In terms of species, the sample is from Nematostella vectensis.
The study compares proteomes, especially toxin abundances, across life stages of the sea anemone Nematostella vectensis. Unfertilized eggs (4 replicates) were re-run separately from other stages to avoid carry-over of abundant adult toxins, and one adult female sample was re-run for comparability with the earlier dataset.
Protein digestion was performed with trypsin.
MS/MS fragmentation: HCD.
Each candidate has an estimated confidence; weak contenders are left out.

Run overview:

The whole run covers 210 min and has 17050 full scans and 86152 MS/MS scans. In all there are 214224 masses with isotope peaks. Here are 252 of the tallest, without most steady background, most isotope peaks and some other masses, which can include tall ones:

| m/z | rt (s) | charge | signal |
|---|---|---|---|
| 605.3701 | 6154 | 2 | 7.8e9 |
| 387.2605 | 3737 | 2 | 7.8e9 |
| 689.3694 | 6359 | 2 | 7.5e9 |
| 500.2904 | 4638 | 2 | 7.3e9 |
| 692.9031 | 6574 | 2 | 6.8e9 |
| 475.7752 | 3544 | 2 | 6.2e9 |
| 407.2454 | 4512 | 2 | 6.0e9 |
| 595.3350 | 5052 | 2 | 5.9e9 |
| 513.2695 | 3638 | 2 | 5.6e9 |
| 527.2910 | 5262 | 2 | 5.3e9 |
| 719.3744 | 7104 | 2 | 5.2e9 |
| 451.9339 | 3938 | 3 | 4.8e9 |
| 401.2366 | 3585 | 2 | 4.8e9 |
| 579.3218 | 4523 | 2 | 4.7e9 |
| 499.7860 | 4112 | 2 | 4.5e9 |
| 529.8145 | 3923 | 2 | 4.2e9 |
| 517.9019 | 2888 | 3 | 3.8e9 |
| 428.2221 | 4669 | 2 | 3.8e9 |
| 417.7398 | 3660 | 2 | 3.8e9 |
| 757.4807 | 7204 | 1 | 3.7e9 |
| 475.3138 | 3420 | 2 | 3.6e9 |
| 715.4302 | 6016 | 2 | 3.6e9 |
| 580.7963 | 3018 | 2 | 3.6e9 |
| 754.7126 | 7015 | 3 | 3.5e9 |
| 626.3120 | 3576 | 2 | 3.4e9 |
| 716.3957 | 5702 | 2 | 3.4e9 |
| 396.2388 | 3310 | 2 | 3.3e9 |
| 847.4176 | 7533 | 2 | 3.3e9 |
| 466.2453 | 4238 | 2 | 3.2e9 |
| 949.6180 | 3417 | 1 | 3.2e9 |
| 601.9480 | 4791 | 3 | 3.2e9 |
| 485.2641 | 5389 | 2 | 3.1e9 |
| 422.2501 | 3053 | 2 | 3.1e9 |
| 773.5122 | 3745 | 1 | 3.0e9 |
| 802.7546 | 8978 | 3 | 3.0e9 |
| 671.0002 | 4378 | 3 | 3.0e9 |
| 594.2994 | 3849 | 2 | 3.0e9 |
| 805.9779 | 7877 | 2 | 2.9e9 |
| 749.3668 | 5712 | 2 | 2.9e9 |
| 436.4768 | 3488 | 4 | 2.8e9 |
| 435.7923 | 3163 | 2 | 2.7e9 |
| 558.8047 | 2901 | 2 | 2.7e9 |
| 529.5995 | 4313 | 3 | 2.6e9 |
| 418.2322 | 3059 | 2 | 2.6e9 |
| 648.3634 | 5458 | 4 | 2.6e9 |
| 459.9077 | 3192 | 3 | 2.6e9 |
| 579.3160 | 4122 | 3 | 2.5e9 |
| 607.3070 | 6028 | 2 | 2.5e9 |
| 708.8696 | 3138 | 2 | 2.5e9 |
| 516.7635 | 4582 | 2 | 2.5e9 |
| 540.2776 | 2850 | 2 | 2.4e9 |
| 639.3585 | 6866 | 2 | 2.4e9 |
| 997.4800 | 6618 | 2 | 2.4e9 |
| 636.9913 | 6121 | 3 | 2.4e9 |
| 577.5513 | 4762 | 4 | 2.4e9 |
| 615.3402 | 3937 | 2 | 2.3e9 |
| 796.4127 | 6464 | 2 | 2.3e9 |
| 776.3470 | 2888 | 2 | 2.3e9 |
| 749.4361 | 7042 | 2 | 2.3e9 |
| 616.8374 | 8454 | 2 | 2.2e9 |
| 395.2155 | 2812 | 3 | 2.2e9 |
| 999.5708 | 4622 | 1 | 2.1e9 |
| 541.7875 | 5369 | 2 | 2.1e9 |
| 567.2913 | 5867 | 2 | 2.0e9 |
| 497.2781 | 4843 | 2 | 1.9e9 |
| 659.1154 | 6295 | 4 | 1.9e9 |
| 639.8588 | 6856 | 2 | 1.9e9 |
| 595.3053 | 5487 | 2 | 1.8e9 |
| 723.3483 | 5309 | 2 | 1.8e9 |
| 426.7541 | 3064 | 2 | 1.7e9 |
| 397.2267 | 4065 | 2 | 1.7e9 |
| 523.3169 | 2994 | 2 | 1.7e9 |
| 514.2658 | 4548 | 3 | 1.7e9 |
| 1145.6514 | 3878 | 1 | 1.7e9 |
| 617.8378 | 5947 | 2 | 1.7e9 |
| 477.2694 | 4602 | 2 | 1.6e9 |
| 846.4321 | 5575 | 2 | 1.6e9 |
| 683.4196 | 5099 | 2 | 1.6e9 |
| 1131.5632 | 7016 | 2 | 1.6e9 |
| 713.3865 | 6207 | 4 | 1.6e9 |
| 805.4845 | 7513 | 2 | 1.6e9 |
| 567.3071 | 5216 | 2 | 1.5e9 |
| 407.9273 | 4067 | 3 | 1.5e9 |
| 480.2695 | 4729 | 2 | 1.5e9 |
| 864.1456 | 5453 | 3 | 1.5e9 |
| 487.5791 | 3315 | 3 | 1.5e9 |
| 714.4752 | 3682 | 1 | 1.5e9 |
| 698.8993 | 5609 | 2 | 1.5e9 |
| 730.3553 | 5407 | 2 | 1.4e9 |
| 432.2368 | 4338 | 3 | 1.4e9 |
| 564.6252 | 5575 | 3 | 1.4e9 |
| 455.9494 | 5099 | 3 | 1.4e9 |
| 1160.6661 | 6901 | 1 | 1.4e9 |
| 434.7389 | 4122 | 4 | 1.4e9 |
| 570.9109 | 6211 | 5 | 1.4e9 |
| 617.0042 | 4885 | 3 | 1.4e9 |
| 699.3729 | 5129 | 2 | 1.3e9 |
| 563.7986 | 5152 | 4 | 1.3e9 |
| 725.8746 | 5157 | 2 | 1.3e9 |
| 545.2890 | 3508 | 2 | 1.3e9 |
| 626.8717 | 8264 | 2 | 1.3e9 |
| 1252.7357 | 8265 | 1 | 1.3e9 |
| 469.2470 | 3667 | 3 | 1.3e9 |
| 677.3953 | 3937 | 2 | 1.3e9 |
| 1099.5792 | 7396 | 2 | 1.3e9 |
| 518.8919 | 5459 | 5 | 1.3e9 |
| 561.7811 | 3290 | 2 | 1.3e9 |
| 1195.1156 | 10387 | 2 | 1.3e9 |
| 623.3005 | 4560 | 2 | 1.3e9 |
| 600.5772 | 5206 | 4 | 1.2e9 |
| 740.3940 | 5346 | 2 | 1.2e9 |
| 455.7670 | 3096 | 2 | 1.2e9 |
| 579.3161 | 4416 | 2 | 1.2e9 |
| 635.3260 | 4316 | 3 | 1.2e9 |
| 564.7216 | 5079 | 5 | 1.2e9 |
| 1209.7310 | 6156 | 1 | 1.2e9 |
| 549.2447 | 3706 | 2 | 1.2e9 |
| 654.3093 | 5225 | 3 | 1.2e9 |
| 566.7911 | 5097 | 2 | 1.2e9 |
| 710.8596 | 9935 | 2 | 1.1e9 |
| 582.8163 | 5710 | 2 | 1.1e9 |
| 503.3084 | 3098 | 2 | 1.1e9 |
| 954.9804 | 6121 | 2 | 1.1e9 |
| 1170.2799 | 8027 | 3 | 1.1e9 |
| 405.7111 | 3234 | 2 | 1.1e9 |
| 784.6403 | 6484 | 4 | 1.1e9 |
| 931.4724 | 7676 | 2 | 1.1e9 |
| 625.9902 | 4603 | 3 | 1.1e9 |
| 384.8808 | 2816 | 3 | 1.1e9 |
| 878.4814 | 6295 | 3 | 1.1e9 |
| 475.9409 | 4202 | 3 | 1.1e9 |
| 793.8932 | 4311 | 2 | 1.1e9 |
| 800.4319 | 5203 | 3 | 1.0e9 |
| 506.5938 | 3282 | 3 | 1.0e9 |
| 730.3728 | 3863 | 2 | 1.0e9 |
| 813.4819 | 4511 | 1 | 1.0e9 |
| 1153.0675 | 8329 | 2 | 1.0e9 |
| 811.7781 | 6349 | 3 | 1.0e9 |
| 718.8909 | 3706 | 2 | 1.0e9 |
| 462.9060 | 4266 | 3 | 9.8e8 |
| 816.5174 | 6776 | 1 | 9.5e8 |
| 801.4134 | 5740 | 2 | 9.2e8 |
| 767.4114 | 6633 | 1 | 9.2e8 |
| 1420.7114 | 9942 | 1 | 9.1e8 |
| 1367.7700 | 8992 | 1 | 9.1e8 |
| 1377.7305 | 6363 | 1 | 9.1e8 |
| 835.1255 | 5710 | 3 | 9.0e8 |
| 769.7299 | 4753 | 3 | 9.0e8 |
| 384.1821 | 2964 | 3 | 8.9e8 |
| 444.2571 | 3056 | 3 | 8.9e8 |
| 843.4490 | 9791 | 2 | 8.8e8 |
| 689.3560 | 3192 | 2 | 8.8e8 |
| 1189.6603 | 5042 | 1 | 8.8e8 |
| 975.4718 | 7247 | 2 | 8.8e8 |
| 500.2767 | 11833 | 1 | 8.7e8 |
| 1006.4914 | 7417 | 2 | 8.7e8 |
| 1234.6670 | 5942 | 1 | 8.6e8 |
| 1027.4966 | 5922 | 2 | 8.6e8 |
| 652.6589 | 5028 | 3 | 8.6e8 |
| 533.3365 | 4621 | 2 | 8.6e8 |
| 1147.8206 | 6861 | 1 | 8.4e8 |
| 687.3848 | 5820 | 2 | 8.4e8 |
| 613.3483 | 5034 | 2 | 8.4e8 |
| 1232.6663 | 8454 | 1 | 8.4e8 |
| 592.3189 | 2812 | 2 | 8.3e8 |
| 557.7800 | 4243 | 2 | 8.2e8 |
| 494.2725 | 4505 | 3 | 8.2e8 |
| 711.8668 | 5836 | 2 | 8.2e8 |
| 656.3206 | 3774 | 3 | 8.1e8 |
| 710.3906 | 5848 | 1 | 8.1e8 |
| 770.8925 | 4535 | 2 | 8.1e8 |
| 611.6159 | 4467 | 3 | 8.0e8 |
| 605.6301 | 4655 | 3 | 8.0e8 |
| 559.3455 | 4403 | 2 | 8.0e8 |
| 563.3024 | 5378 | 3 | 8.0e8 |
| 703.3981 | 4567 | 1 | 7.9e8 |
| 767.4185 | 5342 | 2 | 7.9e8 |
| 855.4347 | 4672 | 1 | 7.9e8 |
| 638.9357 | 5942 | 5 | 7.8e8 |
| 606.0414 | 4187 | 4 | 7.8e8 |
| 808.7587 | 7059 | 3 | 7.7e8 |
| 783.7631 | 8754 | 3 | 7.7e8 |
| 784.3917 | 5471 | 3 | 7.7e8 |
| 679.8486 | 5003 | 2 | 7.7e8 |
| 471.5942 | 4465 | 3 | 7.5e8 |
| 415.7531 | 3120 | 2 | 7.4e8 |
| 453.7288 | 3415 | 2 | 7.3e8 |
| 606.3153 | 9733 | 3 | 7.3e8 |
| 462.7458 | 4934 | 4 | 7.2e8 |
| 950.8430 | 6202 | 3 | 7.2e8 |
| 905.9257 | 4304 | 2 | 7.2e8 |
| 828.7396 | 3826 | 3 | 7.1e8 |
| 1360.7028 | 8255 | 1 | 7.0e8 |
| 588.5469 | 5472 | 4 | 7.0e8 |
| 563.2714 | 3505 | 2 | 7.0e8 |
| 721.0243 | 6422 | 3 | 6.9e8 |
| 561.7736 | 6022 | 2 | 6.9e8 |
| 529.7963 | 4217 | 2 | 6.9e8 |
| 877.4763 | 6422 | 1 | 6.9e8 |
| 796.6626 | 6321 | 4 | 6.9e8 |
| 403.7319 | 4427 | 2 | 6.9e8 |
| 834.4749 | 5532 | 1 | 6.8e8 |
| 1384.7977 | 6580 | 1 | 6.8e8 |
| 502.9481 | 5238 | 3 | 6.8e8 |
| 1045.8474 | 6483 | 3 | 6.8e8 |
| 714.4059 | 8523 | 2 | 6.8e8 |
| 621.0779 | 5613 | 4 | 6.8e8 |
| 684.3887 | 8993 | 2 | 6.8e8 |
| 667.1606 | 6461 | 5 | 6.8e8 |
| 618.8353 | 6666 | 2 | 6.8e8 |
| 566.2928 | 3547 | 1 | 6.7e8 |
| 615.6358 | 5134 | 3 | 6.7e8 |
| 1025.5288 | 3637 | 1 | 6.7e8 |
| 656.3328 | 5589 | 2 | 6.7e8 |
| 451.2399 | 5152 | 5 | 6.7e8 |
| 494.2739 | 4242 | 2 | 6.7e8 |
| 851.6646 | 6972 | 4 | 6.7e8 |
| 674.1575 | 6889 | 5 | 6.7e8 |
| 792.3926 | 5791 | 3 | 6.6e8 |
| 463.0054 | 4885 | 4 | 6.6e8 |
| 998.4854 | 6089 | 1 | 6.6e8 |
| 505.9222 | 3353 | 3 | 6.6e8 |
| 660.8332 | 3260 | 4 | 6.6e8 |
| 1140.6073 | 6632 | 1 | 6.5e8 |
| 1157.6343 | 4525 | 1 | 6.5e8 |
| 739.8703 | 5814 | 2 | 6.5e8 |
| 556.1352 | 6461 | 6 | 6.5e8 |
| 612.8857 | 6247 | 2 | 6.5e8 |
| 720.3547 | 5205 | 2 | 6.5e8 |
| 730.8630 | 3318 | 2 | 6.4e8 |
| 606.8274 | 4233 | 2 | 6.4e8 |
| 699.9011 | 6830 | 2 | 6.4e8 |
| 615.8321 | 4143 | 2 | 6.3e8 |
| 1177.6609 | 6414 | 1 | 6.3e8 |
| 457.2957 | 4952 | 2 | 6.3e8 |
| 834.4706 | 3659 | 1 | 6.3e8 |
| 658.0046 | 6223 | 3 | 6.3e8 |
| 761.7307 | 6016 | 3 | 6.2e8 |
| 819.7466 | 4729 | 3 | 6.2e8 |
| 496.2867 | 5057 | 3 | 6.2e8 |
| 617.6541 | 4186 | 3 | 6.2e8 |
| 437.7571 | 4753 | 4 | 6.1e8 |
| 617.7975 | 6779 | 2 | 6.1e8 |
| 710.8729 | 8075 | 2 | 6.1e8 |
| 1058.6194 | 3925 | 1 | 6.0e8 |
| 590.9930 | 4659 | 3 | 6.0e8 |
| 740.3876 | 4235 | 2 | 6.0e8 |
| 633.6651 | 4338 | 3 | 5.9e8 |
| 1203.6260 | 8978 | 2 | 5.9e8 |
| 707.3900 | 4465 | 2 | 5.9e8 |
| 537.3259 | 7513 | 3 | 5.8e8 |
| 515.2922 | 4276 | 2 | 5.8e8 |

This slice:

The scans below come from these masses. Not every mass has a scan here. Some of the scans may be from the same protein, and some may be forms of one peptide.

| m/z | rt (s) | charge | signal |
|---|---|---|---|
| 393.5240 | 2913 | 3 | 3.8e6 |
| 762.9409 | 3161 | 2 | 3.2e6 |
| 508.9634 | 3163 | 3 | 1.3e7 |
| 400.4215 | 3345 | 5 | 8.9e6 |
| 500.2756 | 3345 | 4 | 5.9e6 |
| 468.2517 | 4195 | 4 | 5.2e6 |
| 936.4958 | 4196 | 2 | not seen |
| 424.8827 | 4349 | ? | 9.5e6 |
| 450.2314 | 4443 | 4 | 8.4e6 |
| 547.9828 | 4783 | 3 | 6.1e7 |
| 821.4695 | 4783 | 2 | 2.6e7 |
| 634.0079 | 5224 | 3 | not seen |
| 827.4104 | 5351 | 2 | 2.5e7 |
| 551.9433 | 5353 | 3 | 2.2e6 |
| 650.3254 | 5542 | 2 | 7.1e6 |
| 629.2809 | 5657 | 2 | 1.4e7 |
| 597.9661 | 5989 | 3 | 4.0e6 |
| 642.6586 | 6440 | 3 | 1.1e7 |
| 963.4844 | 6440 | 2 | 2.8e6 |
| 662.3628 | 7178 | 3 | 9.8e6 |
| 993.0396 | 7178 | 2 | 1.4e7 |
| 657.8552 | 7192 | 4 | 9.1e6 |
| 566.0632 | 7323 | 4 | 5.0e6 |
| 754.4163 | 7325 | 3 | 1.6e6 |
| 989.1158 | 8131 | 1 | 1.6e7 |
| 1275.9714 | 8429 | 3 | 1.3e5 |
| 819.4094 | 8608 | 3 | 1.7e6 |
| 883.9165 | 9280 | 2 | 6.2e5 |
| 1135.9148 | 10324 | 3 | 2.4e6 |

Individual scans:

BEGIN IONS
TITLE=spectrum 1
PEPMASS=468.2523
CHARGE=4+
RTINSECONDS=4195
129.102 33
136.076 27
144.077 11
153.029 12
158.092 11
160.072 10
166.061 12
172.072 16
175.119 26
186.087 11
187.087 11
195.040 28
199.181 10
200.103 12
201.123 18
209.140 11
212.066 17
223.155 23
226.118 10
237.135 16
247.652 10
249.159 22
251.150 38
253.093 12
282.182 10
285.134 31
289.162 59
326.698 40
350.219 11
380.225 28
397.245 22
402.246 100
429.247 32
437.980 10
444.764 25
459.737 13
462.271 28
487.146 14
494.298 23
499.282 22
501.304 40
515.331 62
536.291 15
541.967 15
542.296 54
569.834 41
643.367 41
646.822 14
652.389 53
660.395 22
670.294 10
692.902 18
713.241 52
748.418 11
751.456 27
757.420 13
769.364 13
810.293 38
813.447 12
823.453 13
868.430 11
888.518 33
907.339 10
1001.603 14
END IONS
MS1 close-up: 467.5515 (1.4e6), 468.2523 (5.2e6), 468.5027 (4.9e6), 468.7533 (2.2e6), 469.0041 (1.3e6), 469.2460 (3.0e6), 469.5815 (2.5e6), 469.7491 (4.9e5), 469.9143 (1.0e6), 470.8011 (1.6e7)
Candidates:
- NGGQEVFHLHVHILGGR: 99%
Assigned peaks:
402.246: y4
515.331: y5
289.162: y3
652.389: y6
643.367: y11²⁺
569.834: y10²⁺
326.698: y6²⁺
501.304: y9²⁺
251.150: int HL
888.518: y8
429.247: y11³⁺
285.134: int FH
380.225: y10³⁺
462.271: y12³⁺
751.456: y7
175.119: y1
444.764: y8²⁺
223.155: int HL-CO
692.902: y12²⁺
212.066: b3-NH3
237.135: int HV
172.072: b2
1001.603: y9
757.420: y13²⁺
186.087: int GQ
350.219: int LHV
748.418: y13-H2O²⁺
158.092: y1-NH3
209.140: int HV-CO
144.077: a2

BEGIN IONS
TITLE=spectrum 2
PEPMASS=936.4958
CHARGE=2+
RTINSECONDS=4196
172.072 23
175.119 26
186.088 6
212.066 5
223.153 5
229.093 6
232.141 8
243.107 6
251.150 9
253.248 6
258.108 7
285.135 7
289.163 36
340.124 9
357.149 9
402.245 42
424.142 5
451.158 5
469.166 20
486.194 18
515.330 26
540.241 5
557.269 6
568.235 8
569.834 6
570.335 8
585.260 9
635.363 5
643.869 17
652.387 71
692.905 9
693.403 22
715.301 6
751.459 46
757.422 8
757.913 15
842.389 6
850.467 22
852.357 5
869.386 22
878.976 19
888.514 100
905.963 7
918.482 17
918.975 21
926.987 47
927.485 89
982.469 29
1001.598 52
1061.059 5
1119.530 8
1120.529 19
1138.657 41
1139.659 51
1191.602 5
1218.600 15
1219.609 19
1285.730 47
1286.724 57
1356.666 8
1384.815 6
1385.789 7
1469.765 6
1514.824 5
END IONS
Candidates:
- NGGQEVFHLHVHILGGR selected as M+2: 99%
Assigned peaks:
888.514: y8
927.485: p-NH3²⁺ 13C
652.387: y6
1286.724: y11 13C
1001.598: y9
1139.659: y10 13C
926.987: p-NH3²⁺
1285.730: y11
751.459: y7
402.245: y4
1138.657: y10
289.163: y3
982.469: b9
175.119: y1
515.330: y5
172.072: b2
693.403: y12²⁺ 13C
869.386: b8
469.166: b5-NH3
1219.609: b11 13C
1120.529: b10 13C
486.194: b5
1218.600: b11
251.150: int HL
585.260: b6
692.905: y12²⁺
340.124: b4-NH3
357.149: b4
232.141: y2
570.335: y10²⁺ 13C
1119.530: b10
568.235: b6-NH3
757.422: y13²⁺
285.135: int FH
258.108: int QE
243.107: int GGQ
569.834: y10²⁺
557.269: a6
186.088: int GQ
229.093: b3
715.301: b7-NH3
223.153: int HL-CO
212.066: b3-NH3
635.363: y6-NH3
852.357: b8-NH3

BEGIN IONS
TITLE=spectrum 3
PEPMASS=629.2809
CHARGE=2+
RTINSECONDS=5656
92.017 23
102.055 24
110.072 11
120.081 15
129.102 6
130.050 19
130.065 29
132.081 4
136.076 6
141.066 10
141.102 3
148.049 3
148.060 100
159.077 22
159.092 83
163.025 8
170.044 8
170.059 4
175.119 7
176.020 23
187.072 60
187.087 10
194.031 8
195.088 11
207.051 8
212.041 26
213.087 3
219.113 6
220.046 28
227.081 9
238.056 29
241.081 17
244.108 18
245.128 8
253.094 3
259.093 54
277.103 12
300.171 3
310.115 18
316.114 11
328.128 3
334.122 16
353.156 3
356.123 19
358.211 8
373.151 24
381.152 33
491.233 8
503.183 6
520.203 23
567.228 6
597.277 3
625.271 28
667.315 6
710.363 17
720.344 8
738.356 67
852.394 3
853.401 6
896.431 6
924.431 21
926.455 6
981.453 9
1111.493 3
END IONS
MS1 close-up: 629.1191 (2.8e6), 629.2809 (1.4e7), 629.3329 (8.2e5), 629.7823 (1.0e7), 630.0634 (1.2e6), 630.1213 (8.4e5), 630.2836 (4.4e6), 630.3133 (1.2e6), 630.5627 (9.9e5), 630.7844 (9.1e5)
Candidates:
- GHDAPFIWGEE: 99%
Assigned peaks:
148.060: y1
159.092: immonium W
738.356: b7
187.072: int DA
259.093: y2-H2O
381.152: b4
625.271: b6
373.151: int WGE
102.055: immonium E
520.203: y4
159.077: int DA-CO
924.431: b8
130.050: y1-H2O
310.115: b3
244.108: int WG
710.363: a7
334.122: y3
120.081: immonium F
277.103: y2
110.072: immonium H
316.114: y3-H2O
195.088: b2
981.453: b9
491.233: b9²⁺
358.211: int PFI
245.128: int PF
720.344: b7-H2O
300.171: int IW
253.094: int HD
353.156: a4
597.277: a6

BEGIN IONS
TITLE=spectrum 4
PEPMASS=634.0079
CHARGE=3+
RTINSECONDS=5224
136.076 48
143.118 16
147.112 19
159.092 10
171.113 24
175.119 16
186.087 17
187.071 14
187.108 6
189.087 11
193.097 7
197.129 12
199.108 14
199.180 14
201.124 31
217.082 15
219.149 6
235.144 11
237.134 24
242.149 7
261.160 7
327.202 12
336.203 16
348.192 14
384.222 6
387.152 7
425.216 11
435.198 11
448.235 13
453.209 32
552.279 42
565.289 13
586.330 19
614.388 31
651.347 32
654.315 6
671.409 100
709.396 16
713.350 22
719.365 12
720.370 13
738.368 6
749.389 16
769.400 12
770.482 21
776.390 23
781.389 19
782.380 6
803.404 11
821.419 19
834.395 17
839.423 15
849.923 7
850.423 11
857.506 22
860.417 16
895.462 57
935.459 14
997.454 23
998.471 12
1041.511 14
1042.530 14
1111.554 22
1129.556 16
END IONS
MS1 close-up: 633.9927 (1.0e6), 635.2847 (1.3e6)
Candidates: no peptide assigned

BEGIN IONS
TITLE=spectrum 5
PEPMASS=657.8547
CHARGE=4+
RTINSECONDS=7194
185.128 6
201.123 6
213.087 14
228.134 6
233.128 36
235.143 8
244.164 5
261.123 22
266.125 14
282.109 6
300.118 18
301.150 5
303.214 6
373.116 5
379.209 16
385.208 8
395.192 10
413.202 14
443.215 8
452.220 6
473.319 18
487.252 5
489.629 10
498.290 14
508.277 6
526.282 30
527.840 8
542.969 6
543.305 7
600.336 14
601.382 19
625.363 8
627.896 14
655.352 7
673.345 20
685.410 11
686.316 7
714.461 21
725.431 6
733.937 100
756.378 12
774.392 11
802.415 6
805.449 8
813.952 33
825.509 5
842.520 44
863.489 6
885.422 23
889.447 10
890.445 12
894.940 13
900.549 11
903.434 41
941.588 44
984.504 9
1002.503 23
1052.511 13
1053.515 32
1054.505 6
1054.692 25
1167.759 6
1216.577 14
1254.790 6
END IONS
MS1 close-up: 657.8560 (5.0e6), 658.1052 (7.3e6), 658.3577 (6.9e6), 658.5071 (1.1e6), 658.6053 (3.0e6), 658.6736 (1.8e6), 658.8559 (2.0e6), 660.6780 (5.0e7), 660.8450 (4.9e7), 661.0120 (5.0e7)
Candidates:
- GAHLFFTEVC[Carbamidomethyl]PDSLLVQLQGIKR: 99%
Assigned peaks:
733.937: y13²⁺
941.588: y8
842.520: y7
903.434: b8
813.952: y14²⁺
526.282: b5
1002.503: b9
885.422: b8-H2O
714.461: y6
673.345: b6
601.382: y5
473.319: y4
300.118: int PDS
379.209: b4
213.087: int PD
627.896: y11²⁺
266.125: b3
413.202: int PDSL
756.378: b7-H2O
774.392: b7
685.410: y12²⁺
489.629: y13³⁺
443.215: b8-H2O²⁺
527.840: y9²⁺
543.305: y14³⁺ 13C
452.220: b8²⁺
282.109: int PDS-H2O
228.134: int VQ
201.123: int SL
1167.759: y10
725.431: y13-NH3²⁺
303.214: y2
542.969: y14³⁺
1254.790: y11
863.489: y15²⁺
373.116: int C[Carbamidomethyl]PD

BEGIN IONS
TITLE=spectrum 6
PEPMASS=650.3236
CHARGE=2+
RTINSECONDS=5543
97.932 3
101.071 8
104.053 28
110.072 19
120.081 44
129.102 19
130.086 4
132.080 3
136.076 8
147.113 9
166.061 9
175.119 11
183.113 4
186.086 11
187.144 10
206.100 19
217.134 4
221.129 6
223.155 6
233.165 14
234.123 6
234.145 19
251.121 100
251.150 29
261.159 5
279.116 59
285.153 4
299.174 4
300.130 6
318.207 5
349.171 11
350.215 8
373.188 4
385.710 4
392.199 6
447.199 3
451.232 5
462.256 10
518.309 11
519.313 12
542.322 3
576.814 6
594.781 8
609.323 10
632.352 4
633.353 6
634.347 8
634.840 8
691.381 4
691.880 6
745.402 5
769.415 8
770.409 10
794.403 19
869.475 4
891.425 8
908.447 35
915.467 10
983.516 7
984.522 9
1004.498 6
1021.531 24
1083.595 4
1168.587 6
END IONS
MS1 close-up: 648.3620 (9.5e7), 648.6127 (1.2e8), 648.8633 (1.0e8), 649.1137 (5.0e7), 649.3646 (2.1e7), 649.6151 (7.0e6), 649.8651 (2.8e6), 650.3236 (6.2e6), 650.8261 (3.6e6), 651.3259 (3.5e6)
Candidates:
- MFINGQFLDSK: 75%
Assigned peaks:
251.121: a2
279.116: b2
120.081: immonium F
908.447: y8
104.053: immonium M
1021.531: y9
234.145: y2
794.403: y7
129.102: y1-H2O
233.165: int FI-CO
186.086: int GQ
349.171: y3
609.323: y5
462.256: y4
147.113: y1
891.425: y8-NH3
101.071: immonium Q
1004.498: y9-NH3
392.199: b3
300.130: int NGQ
261.159: int FI
130.086: y1-NH3
285.153: int ING
447.199: int NGQF

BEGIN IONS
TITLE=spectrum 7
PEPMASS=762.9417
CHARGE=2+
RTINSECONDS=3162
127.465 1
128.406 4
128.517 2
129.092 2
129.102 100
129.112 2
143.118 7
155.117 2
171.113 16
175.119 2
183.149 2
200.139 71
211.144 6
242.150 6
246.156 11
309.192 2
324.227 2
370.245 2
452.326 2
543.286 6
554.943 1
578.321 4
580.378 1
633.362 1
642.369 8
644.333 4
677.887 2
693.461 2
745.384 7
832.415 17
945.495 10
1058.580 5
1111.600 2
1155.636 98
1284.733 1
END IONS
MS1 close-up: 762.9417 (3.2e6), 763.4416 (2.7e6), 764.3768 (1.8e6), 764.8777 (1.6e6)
Candidates:
- AVAKPLLSTTPAEAR: 99%
Assigned peaks:
1155.636: y11
200.139: int AK
832.415: y8
171.113: b2
246.156: y2
945.495: y9
642.369: y12²⁺
143.118: a2
745.384: y7
211.144: int PL
242.150: b3
543.286: y5
1058.580: y10
578.321: y11²⁺
644.333: y6
129.112: immonium R
183.149: int PL-CO
370.245: b4
175.119: y1
693.461: b7
677.887: y13²⁺
324.227: int PLL
633.362: y12-H2O²⁺
580.378: b6

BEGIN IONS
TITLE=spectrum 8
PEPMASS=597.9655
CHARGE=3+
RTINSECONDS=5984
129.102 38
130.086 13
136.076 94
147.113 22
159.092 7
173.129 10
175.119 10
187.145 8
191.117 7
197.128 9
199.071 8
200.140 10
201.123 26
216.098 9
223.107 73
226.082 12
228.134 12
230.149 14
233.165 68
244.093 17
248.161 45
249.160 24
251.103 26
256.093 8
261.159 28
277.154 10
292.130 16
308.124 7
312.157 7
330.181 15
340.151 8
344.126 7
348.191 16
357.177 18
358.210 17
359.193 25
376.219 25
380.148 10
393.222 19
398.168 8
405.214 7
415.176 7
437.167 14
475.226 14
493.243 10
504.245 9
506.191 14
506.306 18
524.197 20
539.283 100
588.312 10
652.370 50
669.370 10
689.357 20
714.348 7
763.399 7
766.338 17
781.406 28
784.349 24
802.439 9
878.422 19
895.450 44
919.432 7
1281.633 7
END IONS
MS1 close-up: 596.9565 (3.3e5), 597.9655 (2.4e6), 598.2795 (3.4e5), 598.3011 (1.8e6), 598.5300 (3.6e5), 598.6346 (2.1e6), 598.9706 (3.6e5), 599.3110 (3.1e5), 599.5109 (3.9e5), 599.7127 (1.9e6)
Candidates:
- IFSYGTDINELYQTK: 99%
Assigned peaks:
539.283: y4
136.076: immonium Y
223.107: int SY-CO
233.165: a2
652.370: y5
248.161: y2
895.450: y7
129.102: y1-H2O
781.406: y6
261.159: b2
251.103: int SY
376.219: y3
359.193: y3-NH3
249.160: int LY-CO
784.349: b7
147.113: y1
878.422: y7-NH3
357.177: int INE
244.093: int NE
766.338: b7-H2O
358.210: y3-H2O
348.191: b3
292.130: int YQ
330.181: b3-H2O
437.167: int YGTD
230.149: y2-H2O
130.086: y1-NH3
226.082: int NE-H2O
228.134: int IN
493.243: b4-H2O
277.154: int LY
200.140: int IN-CO
216.098: int NE-CO
398.168: int FSY
763.399: y6-H2O
1281.633: y11
308.124: int SYG
405.214: int LYQ

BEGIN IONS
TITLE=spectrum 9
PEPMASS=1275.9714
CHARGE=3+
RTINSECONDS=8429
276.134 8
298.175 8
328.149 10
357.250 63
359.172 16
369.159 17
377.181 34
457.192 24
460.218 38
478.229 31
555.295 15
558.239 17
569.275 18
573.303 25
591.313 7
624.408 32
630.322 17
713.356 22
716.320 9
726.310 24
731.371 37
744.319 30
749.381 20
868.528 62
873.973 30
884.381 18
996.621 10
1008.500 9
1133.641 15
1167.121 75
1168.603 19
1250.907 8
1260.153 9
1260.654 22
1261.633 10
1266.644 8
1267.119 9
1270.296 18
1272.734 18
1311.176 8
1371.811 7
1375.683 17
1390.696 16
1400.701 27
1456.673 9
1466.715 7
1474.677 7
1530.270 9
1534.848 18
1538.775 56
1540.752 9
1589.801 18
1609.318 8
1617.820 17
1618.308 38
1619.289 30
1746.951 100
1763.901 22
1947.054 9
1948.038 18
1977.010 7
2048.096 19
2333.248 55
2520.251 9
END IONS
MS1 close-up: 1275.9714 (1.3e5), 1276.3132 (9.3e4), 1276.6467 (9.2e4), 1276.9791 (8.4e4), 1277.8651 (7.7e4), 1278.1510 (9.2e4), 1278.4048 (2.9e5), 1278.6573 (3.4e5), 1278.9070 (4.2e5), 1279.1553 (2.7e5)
Candidates:
- TFQTLGTPTEETWPGMTSLPDYVEFKPFPGIPLK selected as M+1: 90%
Assigned peaks:
1746.951: y15
1167.121: y21²⁺
357.250: y3
868.528: y8
1538.775: y27²⁺
2333.248: y21
460.218: b4-H2O
1618.308: y29²⁺ 13C
731.371: b7-H2O
377.181: b3
624.408: y6
478.229: b4
744.319: int PTEETW
873.973: y15²⁺
573.303: b5-H2O
457.192: int PTEE
1260.654: y22²⁺ 13C
749.381: b7
2048.096: y18
1272.734: y11
1534.848: y13
558.239: int PTEET
630.322: b6-H2O
1617.820: y29²⁺
359.172: b3-H2O
996.621: y9
328.149: int PTE
1530.270: y27-NH3²⁺
1260.153: y22²⁺
1947.054: y17
1609.318: y29-NH3²⁺
276.134: int FQ
298.175: int SLP
1474.677: b13-H2O
591.313: b5
1371.811: y12

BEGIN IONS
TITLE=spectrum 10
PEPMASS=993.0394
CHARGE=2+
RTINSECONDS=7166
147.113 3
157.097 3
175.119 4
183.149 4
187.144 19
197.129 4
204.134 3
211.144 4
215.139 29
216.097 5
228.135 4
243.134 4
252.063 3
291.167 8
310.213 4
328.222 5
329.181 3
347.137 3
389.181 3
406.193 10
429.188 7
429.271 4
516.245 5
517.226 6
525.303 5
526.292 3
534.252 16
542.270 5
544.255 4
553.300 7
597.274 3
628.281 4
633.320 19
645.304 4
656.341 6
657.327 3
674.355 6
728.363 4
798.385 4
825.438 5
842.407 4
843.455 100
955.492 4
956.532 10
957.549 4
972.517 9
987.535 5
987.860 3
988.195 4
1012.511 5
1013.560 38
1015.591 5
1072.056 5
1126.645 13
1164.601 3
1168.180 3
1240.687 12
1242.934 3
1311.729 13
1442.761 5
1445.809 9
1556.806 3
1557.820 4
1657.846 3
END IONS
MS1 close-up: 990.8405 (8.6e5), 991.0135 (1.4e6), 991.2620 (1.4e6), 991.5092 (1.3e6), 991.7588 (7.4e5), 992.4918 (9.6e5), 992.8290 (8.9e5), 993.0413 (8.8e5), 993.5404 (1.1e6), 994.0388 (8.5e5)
Candidates:
- TIITNMANLGIPIVQDSGK: 99%
Assigned peaks:
843.455: y8
1013.560: y10
215.139: b2
633.320: y6
187.144: a2
534.252: y5
1311.729: y13
1126.645: y11
1240.687: y12
406.193: y4
956.532: y9
972.517: b9
291.167: y3
553.300: int PIVQD
517.226: y5-NH3
674.355: b6
656.341: b6-H2O
328.222: b3
1442.761: y14
1012.511: b10-NH3
516.245: y5-H2O
825.438: y8-H2O
216.097: int TN
525.303: b5-H2O
728.363: b7-NH3
211.144: int IP
955.492: b9-NH3
183.149: int IP-CO
228.135: int NL
310.213: b3-H2O
197.129: b2-H2O
429.271: b4
842.407: b8-NH3
1557.820: y15 13C
329.181: int ITN
526.292: b5-NH3
347.137: int TNM
1657.846: y16
204.134: y2
657.327: b6-NH3
1556.806: y15
147.113: y1

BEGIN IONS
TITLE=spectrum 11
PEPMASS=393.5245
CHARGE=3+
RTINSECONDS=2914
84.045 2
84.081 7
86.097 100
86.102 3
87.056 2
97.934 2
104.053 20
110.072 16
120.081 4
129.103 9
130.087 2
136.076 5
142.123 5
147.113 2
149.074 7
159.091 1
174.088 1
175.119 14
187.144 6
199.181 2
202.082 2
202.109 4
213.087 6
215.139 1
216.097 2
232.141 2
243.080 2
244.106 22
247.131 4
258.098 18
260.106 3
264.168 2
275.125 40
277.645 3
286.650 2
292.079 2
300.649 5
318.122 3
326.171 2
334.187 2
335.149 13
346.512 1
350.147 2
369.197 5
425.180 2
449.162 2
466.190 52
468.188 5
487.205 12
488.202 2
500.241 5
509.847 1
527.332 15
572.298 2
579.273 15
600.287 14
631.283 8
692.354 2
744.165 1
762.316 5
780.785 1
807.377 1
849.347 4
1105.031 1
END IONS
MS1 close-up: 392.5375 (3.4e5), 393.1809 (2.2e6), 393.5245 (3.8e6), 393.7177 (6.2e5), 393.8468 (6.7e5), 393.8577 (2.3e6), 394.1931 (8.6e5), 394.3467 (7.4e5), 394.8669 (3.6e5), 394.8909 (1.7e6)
Candidates:
- HHPDLIMC[Carbamidomethyl]R: 99%
Assigned peaks:
86.097: immonium L/I
466.190: y3
275.125: b2
244.106: b4²⁺
104.053: immonium M
110.072: immonium H
579.273: y4
600.287: b5
175.119: y1
335.149: y2
487.205: b4
213.087: int PD
300.649: b5²⁺
247.131: a2
318.122: y2-NH3
692.354: y5
326.171: int PDL
572.298: a5
350.147: int HPD
449.162: y3-NH3
292.079: int MC[Carbamidomethyl]
807.377: y6

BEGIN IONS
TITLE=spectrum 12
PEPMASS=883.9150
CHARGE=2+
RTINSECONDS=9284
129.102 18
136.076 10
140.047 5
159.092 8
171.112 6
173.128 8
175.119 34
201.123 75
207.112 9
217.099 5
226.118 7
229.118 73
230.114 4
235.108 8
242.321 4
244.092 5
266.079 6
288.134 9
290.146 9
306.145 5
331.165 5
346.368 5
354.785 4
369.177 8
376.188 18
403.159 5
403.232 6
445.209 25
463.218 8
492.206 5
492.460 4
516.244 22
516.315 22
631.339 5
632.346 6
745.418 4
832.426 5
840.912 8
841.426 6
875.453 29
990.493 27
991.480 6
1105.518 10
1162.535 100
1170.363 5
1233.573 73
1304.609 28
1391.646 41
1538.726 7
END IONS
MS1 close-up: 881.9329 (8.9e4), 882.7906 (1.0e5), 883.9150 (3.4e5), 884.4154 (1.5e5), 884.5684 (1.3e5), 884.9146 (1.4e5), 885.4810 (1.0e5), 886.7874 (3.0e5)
Candidates:
- DIFSAAGDDMLDLLDR: 99%
Assigned peaks:
1162.535: y10
201.123: a2
229.118: b2
1233.573: y11
1391.646: y13
175.119: y1
875.453: y7
1304.609: y12
990.493: y8
445.209: b4-H2O
516.315: y4
516.244: b5-H2O
376.188: b3
1105.518: y9
290.146: y2
288.134: int FSA-H2O
207.112: int FS-CO
463.218: b4
235.108: int FS
1538.726: y14
403.232: y3
244.092: int AGD
631.339: y5
217.099: int FS-H2O
306.145: int FSA
230.114: int SAA

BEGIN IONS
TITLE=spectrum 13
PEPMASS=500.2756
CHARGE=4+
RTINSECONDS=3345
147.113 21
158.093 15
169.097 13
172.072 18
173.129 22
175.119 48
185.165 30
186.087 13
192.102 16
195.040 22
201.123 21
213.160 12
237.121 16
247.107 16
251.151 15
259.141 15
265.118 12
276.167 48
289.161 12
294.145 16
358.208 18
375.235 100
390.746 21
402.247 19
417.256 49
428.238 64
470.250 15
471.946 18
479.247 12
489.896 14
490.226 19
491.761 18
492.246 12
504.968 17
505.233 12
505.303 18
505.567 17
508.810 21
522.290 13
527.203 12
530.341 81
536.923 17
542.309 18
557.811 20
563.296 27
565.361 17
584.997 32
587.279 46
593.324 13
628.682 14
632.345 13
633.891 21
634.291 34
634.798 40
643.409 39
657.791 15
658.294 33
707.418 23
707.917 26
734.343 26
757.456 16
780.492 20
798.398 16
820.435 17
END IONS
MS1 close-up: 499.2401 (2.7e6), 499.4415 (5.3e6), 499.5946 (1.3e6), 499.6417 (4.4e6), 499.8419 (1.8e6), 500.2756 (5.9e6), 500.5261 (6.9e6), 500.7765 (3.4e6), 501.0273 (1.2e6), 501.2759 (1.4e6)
Compared with scan 1, the neutral mass is about 128.09 Da heavier. Recurring here: that scan's b2. Moved by the same mass, divided by the ion's charge: that scan's y3 to 417.256 (y4 here), y4 to 530.341 (y5 here), y6 to 780.492 (y7 here), y6²⁺ to 390.746 (y7²⁺ here), y8²⁺ to 508.810 (y9²⁺ here).
Candidates:
- NGGQEVFHLHVHILGGRK: 99%
Assigned peaks:
530.341: y5
417.256: y4
707.917: y12²⁺ 13C
707.418: y12²⁺
147.113: y1
508.810: y9²⁺
390.746: y7²⁺
780.492: y7
471.946: y12³⁺
505.303: y13³⁺ 13C
172.072: b2
504.968: y13³⁺
628.682: y17³⁺

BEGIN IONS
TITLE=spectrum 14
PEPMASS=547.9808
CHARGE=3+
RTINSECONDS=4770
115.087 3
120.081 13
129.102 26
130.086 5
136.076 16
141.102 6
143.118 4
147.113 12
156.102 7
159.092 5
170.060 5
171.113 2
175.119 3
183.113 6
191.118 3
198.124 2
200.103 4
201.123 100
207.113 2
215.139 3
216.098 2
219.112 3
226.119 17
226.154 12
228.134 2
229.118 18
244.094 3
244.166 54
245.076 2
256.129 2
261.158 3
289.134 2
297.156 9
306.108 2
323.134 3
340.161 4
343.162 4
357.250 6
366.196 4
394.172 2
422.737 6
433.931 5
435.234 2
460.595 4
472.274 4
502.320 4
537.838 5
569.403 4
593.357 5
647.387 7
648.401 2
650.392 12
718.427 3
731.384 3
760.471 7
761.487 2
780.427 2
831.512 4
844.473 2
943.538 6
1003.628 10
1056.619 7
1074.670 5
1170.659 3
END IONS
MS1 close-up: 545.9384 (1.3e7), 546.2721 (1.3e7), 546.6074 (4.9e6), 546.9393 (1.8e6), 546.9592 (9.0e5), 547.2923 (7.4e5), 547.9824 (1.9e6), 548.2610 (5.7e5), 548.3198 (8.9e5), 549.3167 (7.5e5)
Candidates:
- DINPQAPTHVLVIPK: 99%
Assigned peaks:
201.123: a2
244.166: y2
129.102: y1-H2O
229.118: b2
226.119: int PQ
147.113: y1
650.392: y12²⁺
226.154: y2-H2O
1003.628: y9
297.156: int PQA
647.387: int PTHVLV
357.250: y3
130.086: y1-NH3
433.931: y12³⁺
1074.670: y10
537.838: y10²⁺
593.357: y11-NH3²⁺
502.320: y9²⁺
200.103: int QA
343.162: b3
340.161: int NPQ
569.403: y5
435.234: int PTHV
198.124: int PQ-CO
228.134: int IN

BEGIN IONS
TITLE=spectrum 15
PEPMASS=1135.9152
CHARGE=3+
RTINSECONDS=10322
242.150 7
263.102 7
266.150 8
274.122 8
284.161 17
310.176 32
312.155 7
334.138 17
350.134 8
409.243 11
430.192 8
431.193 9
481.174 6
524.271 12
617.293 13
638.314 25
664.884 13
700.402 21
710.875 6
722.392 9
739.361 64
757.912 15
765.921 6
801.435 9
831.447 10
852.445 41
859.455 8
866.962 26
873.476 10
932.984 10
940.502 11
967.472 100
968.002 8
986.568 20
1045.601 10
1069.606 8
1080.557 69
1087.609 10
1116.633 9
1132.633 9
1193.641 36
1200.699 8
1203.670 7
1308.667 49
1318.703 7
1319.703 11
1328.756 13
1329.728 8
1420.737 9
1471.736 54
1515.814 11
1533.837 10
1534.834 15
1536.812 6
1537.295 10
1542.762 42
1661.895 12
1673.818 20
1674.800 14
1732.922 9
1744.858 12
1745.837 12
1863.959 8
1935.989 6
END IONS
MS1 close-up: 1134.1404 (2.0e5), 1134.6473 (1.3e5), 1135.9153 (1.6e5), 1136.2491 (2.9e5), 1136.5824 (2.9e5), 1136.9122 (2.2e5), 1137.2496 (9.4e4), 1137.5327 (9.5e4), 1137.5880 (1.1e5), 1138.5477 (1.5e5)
Candidates:
- AFDPVSPLLHELTLQAMAYDLLDITNDVYK: 99%
Assigned peaks:
967.472: y8
1080.557: y9
739.361: y6
1471.736: y12
1308.667: y11
1542.762: y13
852.445: y7
1193.641: y10
310.176: y2
866.962: b16²⁺
638.314: y5
1673.818: y14
284.161: int PVS
334.138: b3
1534.834: b14 13C
617.293: b6
1661.895: b15
524.271: y4
1744.858: y15
409.243: y3
940.502: b9
1515.814: b14-H2O
1319.703: b12
831.447: b15²⁺
1533.837: b14
1732.922: b16
431.193: b4
1420.737: b13
266.150: int PVS-H2O
350.134: int AYD
968.002: b18²⁺
274.122: int AMA
430.192: int TNDV
1863.959: b17
312.155: int DPV
242.150: int LQ
263.102: int FD
1536.812: y27²⁺
481.174: int MAYD
710.875: b13²⁺

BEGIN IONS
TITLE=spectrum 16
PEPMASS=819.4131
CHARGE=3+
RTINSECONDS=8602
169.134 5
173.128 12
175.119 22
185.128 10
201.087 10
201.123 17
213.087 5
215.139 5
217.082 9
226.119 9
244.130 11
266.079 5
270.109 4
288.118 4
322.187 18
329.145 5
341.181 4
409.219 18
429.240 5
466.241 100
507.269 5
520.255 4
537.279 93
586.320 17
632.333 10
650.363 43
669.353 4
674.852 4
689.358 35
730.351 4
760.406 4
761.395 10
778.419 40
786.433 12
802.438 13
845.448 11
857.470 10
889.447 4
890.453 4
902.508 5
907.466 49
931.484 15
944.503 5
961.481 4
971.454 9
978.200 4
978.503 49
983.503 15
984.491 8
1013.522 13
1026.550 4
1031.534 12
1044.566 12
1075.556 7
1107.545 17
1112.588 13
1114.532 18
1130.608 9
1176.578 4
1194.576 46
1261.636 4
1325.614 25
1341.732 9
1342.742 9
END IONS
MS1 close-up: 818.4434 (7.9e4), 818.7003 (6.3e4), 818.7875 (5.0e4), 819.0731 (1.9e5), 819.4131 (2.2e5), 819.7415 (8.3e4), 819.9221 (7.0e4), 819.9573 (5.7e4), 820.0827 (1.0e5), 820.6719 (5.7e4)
Candidates: unassigned

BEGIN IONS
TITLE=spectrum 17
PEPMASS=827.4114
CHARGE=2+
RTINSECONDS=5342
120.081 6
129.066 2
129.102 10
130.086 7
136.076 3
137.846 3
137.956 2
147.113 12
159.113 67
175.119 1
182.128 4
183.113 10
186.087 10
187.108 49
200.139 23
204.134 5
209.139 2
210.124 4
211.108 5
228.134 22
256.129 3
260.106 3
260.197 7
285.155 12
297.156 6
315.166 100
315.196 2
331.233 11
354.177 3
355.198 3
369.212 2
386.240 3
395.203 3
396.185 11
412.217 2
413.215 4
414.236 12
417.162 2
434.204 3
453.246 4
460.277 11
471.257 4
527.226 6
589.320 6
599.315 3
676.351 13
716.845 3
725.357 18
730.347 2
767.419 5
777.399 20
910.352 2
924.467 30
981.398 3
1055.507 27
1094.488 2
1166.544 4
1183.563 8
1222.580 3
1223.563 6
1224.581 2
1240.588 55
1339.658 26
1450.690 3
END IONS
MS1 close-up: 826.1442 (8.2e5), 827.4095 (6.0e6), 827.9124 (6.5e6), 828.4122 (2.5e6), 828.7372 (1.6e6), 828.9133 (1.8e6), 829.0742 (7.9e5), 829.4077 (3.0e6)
Candidates:
- SVQVGQMFTSEEALK: 99%
Assigned peaks:
315.166: b3
159.113: a2
1240.588: y11
187.108: b2
924.467: y8
1055.507: y9
1339.658: y12
200.139: int VQ-CO
228.134: int VQ
777.399: y7
725.357: y13-H2O²⁺
676.351: y6
285.155: int QVG
147.113: y1
414.236: b4
331.233: y3
460.277: y4
186.087: int GQ
129.102: y1-H2O
1183.563: y10
260.197: y2
130.086: y1-NH3
589.320: y5
297.156: b3-H2O
120.081: immonium F
1223.563: y11-NH3
471.257: b5
1166.544: y10-NH3
413.215: int QVGQ
453.246: b5-H2O
1450.690: y13-NH3
1222.580: y11-H2O
260.106: int QM
386.240: a4
599.315: b6
417.162: int SEEA

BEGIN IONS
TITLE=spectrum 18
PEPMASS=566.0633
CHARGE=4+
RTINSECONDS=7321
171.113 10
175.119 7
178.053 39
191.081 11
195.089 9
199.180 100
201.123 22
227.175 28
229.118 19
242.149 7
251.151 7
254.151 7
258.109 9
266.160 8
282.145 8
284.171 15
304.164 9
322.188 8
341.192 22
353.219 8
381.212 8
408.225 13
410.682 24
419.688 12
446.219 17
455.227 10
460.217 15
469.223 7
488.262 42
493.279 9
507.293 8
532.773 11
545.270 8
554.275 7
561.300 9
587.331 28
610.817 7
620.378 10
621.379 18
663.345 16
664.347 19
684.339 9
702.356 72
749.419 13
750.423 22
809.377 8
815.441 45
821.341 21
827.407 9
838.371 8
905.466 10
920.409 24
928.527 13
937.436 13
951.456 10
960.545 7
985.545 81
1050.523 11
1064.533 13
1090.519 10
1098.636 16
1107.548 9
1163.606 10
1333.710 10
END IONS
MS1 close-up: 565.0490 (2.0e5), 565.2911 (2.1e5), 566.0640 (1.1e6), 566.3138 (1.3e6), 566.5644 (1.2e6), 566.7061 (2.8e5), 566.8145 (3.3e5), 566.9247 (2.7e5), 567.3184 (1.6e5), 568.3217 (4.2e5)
Candidates:
- LLQELSHENVIGLLDVFGHK: 99%
Assigned peaks:
199.180: a2
985.545: y9
702.356: y6
815.441: y7
488.262: y4
227.175: b2
587.331: y5
201.123: int LS
341.192: y3
229.118: int LD
1098.636: y10
284.171: y2
1064.533: b9
928.527: y8
408.225: y7²⁺
532.773: b9²⁺
171.113: int IG
1333.710: b12
1163.606: b10
493.279: y9²⁺
304.164: int VFG
258.109: int QE
195.089: int GH
266.160: y2-H2O
242.149: int LQ

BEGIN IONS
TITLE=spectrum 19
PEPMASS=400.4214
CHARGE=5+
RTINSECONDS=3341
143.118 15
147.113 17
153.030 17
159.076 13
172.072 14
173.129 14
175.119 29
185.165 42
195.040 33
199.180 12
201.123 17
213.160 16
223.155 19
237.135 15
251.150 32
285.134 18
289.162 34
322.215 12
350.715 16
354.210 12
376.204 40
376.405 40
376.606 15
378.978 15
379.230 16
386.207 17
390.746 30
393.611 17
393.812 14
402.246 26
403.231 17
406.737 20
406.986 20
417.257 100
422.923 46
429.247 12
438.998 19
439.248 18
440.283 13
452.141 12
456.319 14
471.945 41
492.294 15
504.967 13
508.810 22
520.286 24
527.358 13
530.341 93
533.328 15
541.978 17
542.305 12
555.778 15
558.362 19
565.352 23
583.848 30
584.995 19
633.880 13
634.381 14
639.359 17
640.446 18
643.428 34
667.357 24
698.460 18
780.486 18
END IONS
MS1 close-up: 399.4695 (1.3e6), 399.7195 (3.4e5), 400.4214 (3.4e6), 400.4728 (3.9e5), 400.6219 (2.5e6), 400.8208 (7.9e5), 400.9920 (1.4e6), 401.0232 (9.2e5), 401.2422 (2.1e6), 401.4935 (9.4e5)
Same neutral mass as scan 13, in a different charge state and at about the same time. The peaks in common include that scan's y1, y4, y5, y7, y7²⁺, y9²⁺, y12³⁺ and y13³⁺.
Candidates:
- NGGQEVFHLHVHILGGRK: 99%
Assigned peaks:
417.257: y4
530.341: y5
422.923: y11³⁺
471.945: y12³⁺
643.428: y6
390.746: y7²⁺
565.352: y10²⁺
508.810: y9²⁺
780.486: y7
147.113: y1
172.072: b2
634.381: y11²⁺ 13C
440.283: y8²⁺
633.880: y11²⁺
504.967: y13³⁺
322.215: y6²⁺

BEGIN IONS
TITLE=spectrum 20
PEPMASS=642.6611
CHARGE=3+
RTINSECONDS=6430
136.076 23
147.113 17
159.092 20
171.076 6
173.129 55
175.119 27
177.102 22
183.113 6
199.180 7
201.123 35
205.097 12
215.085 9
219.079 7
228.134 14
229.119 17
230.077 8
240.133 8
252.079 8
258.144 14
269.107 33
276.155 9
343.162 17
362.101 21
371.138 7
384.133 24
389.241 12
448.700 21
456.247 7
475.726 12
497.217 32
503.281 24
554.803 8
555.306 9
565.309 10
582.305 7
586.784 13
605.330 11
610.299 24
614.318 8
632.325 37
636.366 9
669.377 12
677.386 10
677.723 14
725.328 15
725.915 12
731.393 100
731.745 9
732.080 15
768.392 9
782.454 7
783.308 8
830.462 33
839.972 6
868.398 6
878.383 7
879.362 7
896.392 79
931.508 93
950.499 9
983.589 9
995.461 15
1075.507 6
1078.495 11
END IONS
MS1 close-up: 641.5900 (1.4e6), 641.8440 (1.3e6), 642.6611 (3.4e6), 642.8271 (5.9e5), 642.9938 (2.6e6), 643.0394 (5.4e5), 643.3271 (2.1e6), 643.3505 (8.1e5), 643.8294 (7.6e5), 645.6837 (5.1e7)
Candidates:
- MHDLIDNGVTVVENLEK: 99%
Assigned peaks:
731.393: y6
931.508: y8
896.392: b8
173.129: int VT-CO
632.325: y5
201.123: int VT
269.107: b2
830.462: y7
497.217: b4
610.299: b5
384.133: b3
503.281: y4
448.700: b8²⁺
343.162: int IDN
147.113: y1
229.119: int DL
725.328: b6
995.461: b9
258.144: y2-H2O
228.134: int NL
389.241: y3
1078.495: b10-H2O
276.155: y2
614.318: y5-H2O
230.077: int DN
878.383: b8-H2O
582.305: a5
879.362: b8-NH3
456.247: int LIDN
868.398: a8
183.113: int VT-H2O

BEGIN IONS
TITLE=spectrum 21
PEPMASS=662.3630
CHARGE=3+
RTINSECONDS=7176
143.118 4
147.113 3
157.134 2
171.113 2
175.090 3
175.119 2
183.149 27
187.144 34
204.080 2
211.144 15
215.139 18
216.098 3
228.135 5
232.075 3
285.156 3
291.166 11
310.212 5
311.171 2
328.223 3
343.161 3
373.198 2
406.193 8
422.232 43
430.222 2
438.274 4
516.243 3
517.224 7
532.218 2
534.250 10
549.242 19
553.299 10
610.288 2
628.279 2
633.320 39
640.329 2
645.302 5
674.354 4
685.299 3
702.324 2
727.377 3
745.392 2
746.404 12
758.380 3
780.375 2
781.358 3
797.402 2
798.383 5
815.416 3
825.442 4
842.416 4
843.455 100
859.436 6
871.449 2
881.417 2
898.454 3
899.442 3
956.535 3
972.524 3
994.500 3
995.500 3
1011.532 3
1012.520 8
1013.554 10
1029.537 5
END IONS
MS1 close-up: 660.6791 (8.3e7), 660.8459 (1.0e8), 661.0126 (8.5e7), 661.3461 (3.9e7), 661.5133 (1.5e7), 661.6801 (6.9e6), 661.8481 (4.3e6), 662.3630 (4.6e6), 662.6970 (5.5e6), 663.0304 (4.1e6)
The same neutral mass as scan 10, in a different charge state and at about the same time. Shared peaks include scan 10's y1, y3, y4, y5, y6, y8, y9 and y10.
Candidates:
- TIITNMANLGIPIVQDSGK: 99%
Assigned peaks:
843.455: y8
422.232: y8²⁺
633.320: y6
187.144: a2
183.149: int IP-CO
215.139: b2
211.144: int IP
746.404: y7
291.166: y3
1013.554: y10
534.250: y5
553.299: int PIVQD
406.193: y4
1012.520: b10-NH3
517.224: y5-NH3
859.436: b8
310.212: b3-H2O
228.135: int NL
1029.537: b10
438.274: int PIVQ
674.354: b6
143.118: int LG-CO
825.442: y8-H2O
516.243: y5-H2O
1011.532: b10-H2O
343.161: int VQD
956.535: y9
285.156: int NLG
147.113: y1
727.377: b7-H2O
972.524: b9
216.098: int TN
328.223: b3
745.392: b7
171.113: int LG
640.329: int PIVQDS

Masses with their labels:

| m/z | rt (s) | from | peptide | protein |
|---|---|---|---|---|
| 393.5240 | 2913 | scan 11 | HHPDLIMC[Carbamidomethyl]R | PHD finger-like domain-containing protein 5A (A7SWK0) |
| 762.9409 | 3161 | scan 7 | AVAKPLLSTTPAEAR | NADH dehydrogenase [ubiquinone] 1 alpha subcomplex subunit 6 (A7SUW1) |
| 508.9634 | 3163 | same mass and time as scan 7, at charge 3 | AVAKPLLSTTPAEAR | NADH dehydrogenase [ubiquinone] 1 alpha subcomplex subunit 6 (A7SUW1) |
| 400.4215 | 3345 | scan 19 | NGGQEVFHLHVHILGGRK | HIT domain-containing protein (A7SX81) |
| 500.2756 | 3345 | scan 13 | NGGQEVFHLHVHILGGRK | HIT domain-containing protein (A7SX81) |
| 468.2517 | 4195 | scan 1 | NGGQEVFHLHVHILGGR | HIT domain-containing protein (A7SX81) |
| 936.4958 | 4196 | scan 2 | NGGQEVFHLHVHILGGR selected as M+2 | HIT domain-containing protein (A7SX81) |
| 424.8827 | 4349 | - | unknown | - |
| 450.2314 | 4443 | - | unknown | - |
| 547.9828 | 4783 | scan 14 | DINPQAPTHVLVIPK | HIT domain-containing protein (A7SX81) |
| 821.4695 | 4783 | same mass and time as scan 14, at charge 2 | DINPQAPTHVLVIPK | HIT domain-containing protein (A7SX81) |
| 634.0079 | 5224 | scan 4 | unknown | - |
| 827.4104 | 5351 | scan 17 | SVQVGQMFTSEEALK | Uncharacterized protein (A7SE54) |
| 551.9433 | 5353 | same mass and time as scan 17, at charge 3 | SVQVGQMFTSEEALK | Uncharacterized protein (A7SE54) |
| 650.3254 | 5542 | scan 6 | MFINGQFLDSK (uncertain) | - |
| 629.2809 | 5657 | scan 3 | GHDAPFIWGEE | Uncharacterized protein (A7SE54) |
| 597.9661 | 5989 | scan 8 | IFSYGTDINELYQTK | Uncharacterized protein (A7SE54) |
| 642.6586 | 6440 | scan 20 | MHDLIDNGVTVVENLEK | Syntaxin binding protein 1 (A7RYS1) |
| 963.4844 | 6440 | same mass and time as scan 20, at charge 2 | MHDLIDNGVTVVENLEK | Syntaxin binding protein 1 (A7RYS1) |
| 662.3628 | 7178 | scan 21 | TIITNMANLGIPIVQDSGK | Syntaxin binding protein 1 (A7RYS1) |
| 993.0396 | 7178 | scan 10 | TIITNMANLGIPIVQDSGK | Syntaxin binding protein 1 (A7RYS1) |
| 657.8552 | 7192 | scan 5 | GAHLFFTEVC[Carbamidomethyl]PDSLLVQLQGIKR | Syntaxin binding protein 1 (A7RYS1) |
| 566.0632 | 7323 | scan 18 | LLQELSHENVIGLLDVFGHK | Cyclin-dependent kinase 7 (A7ST16) |
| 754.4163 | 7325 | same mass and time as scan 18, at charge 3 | LLQELSHENVIGLLDVFGHK | Cyclin-dependent kinase 7 (A7ST16) |
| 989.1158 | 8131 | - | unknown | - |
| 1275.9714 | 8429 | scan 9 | TFQTLGTPTEETWPGMTSLPDYVEFKPFPGIPLK selected as M+1 | Cyclin-dependent kinase 7 (A7ST16) |
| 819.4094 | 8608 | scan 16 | unknown | - |
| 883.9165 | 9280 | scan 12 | DIFSAAGDDMLDLLDR | Cyclin-dependent kinase 7 (A7ST16) |
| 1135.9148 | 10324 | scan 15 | AFDPVSPLLHELTLQAMAYDLLDITNDVYK | Syntaxin binding protein 1 (A7RYS1) |

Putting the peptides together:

- Scans 1, 2, 13, 14 and 19: 3 peptides of HIT domain-containing protein (NEMVEDRAFT_v1g231092, A7SX81). These scans cover residues 32-46 and 93-110 of its 116 residues.
- Scans 3, 8 and 17: 3 peptides of Uncharacterized protein (NEMVEDRAFT_v1g114899, A7SE54). These scans cover residues 62-76, 154-168 and 250-260 of its 260 residues.
- Scans 5, 10, 15, 20 and 21: 4 peptides of Syntaxin binding protein 1 (NEMVEDRAFT_v1g98056, A7RYS1). These scans cover residues 17-33, 70-92, 205-234 and 412-430 of its 545 residues.
- Scans 9, 12 and 18: 3 peptides of Cyclin-dependent kinase 7 (NEMVEDRAFT_v1g130552, A7ST16). These scans cover residues 64-83 and 224-273 of its 337 residues.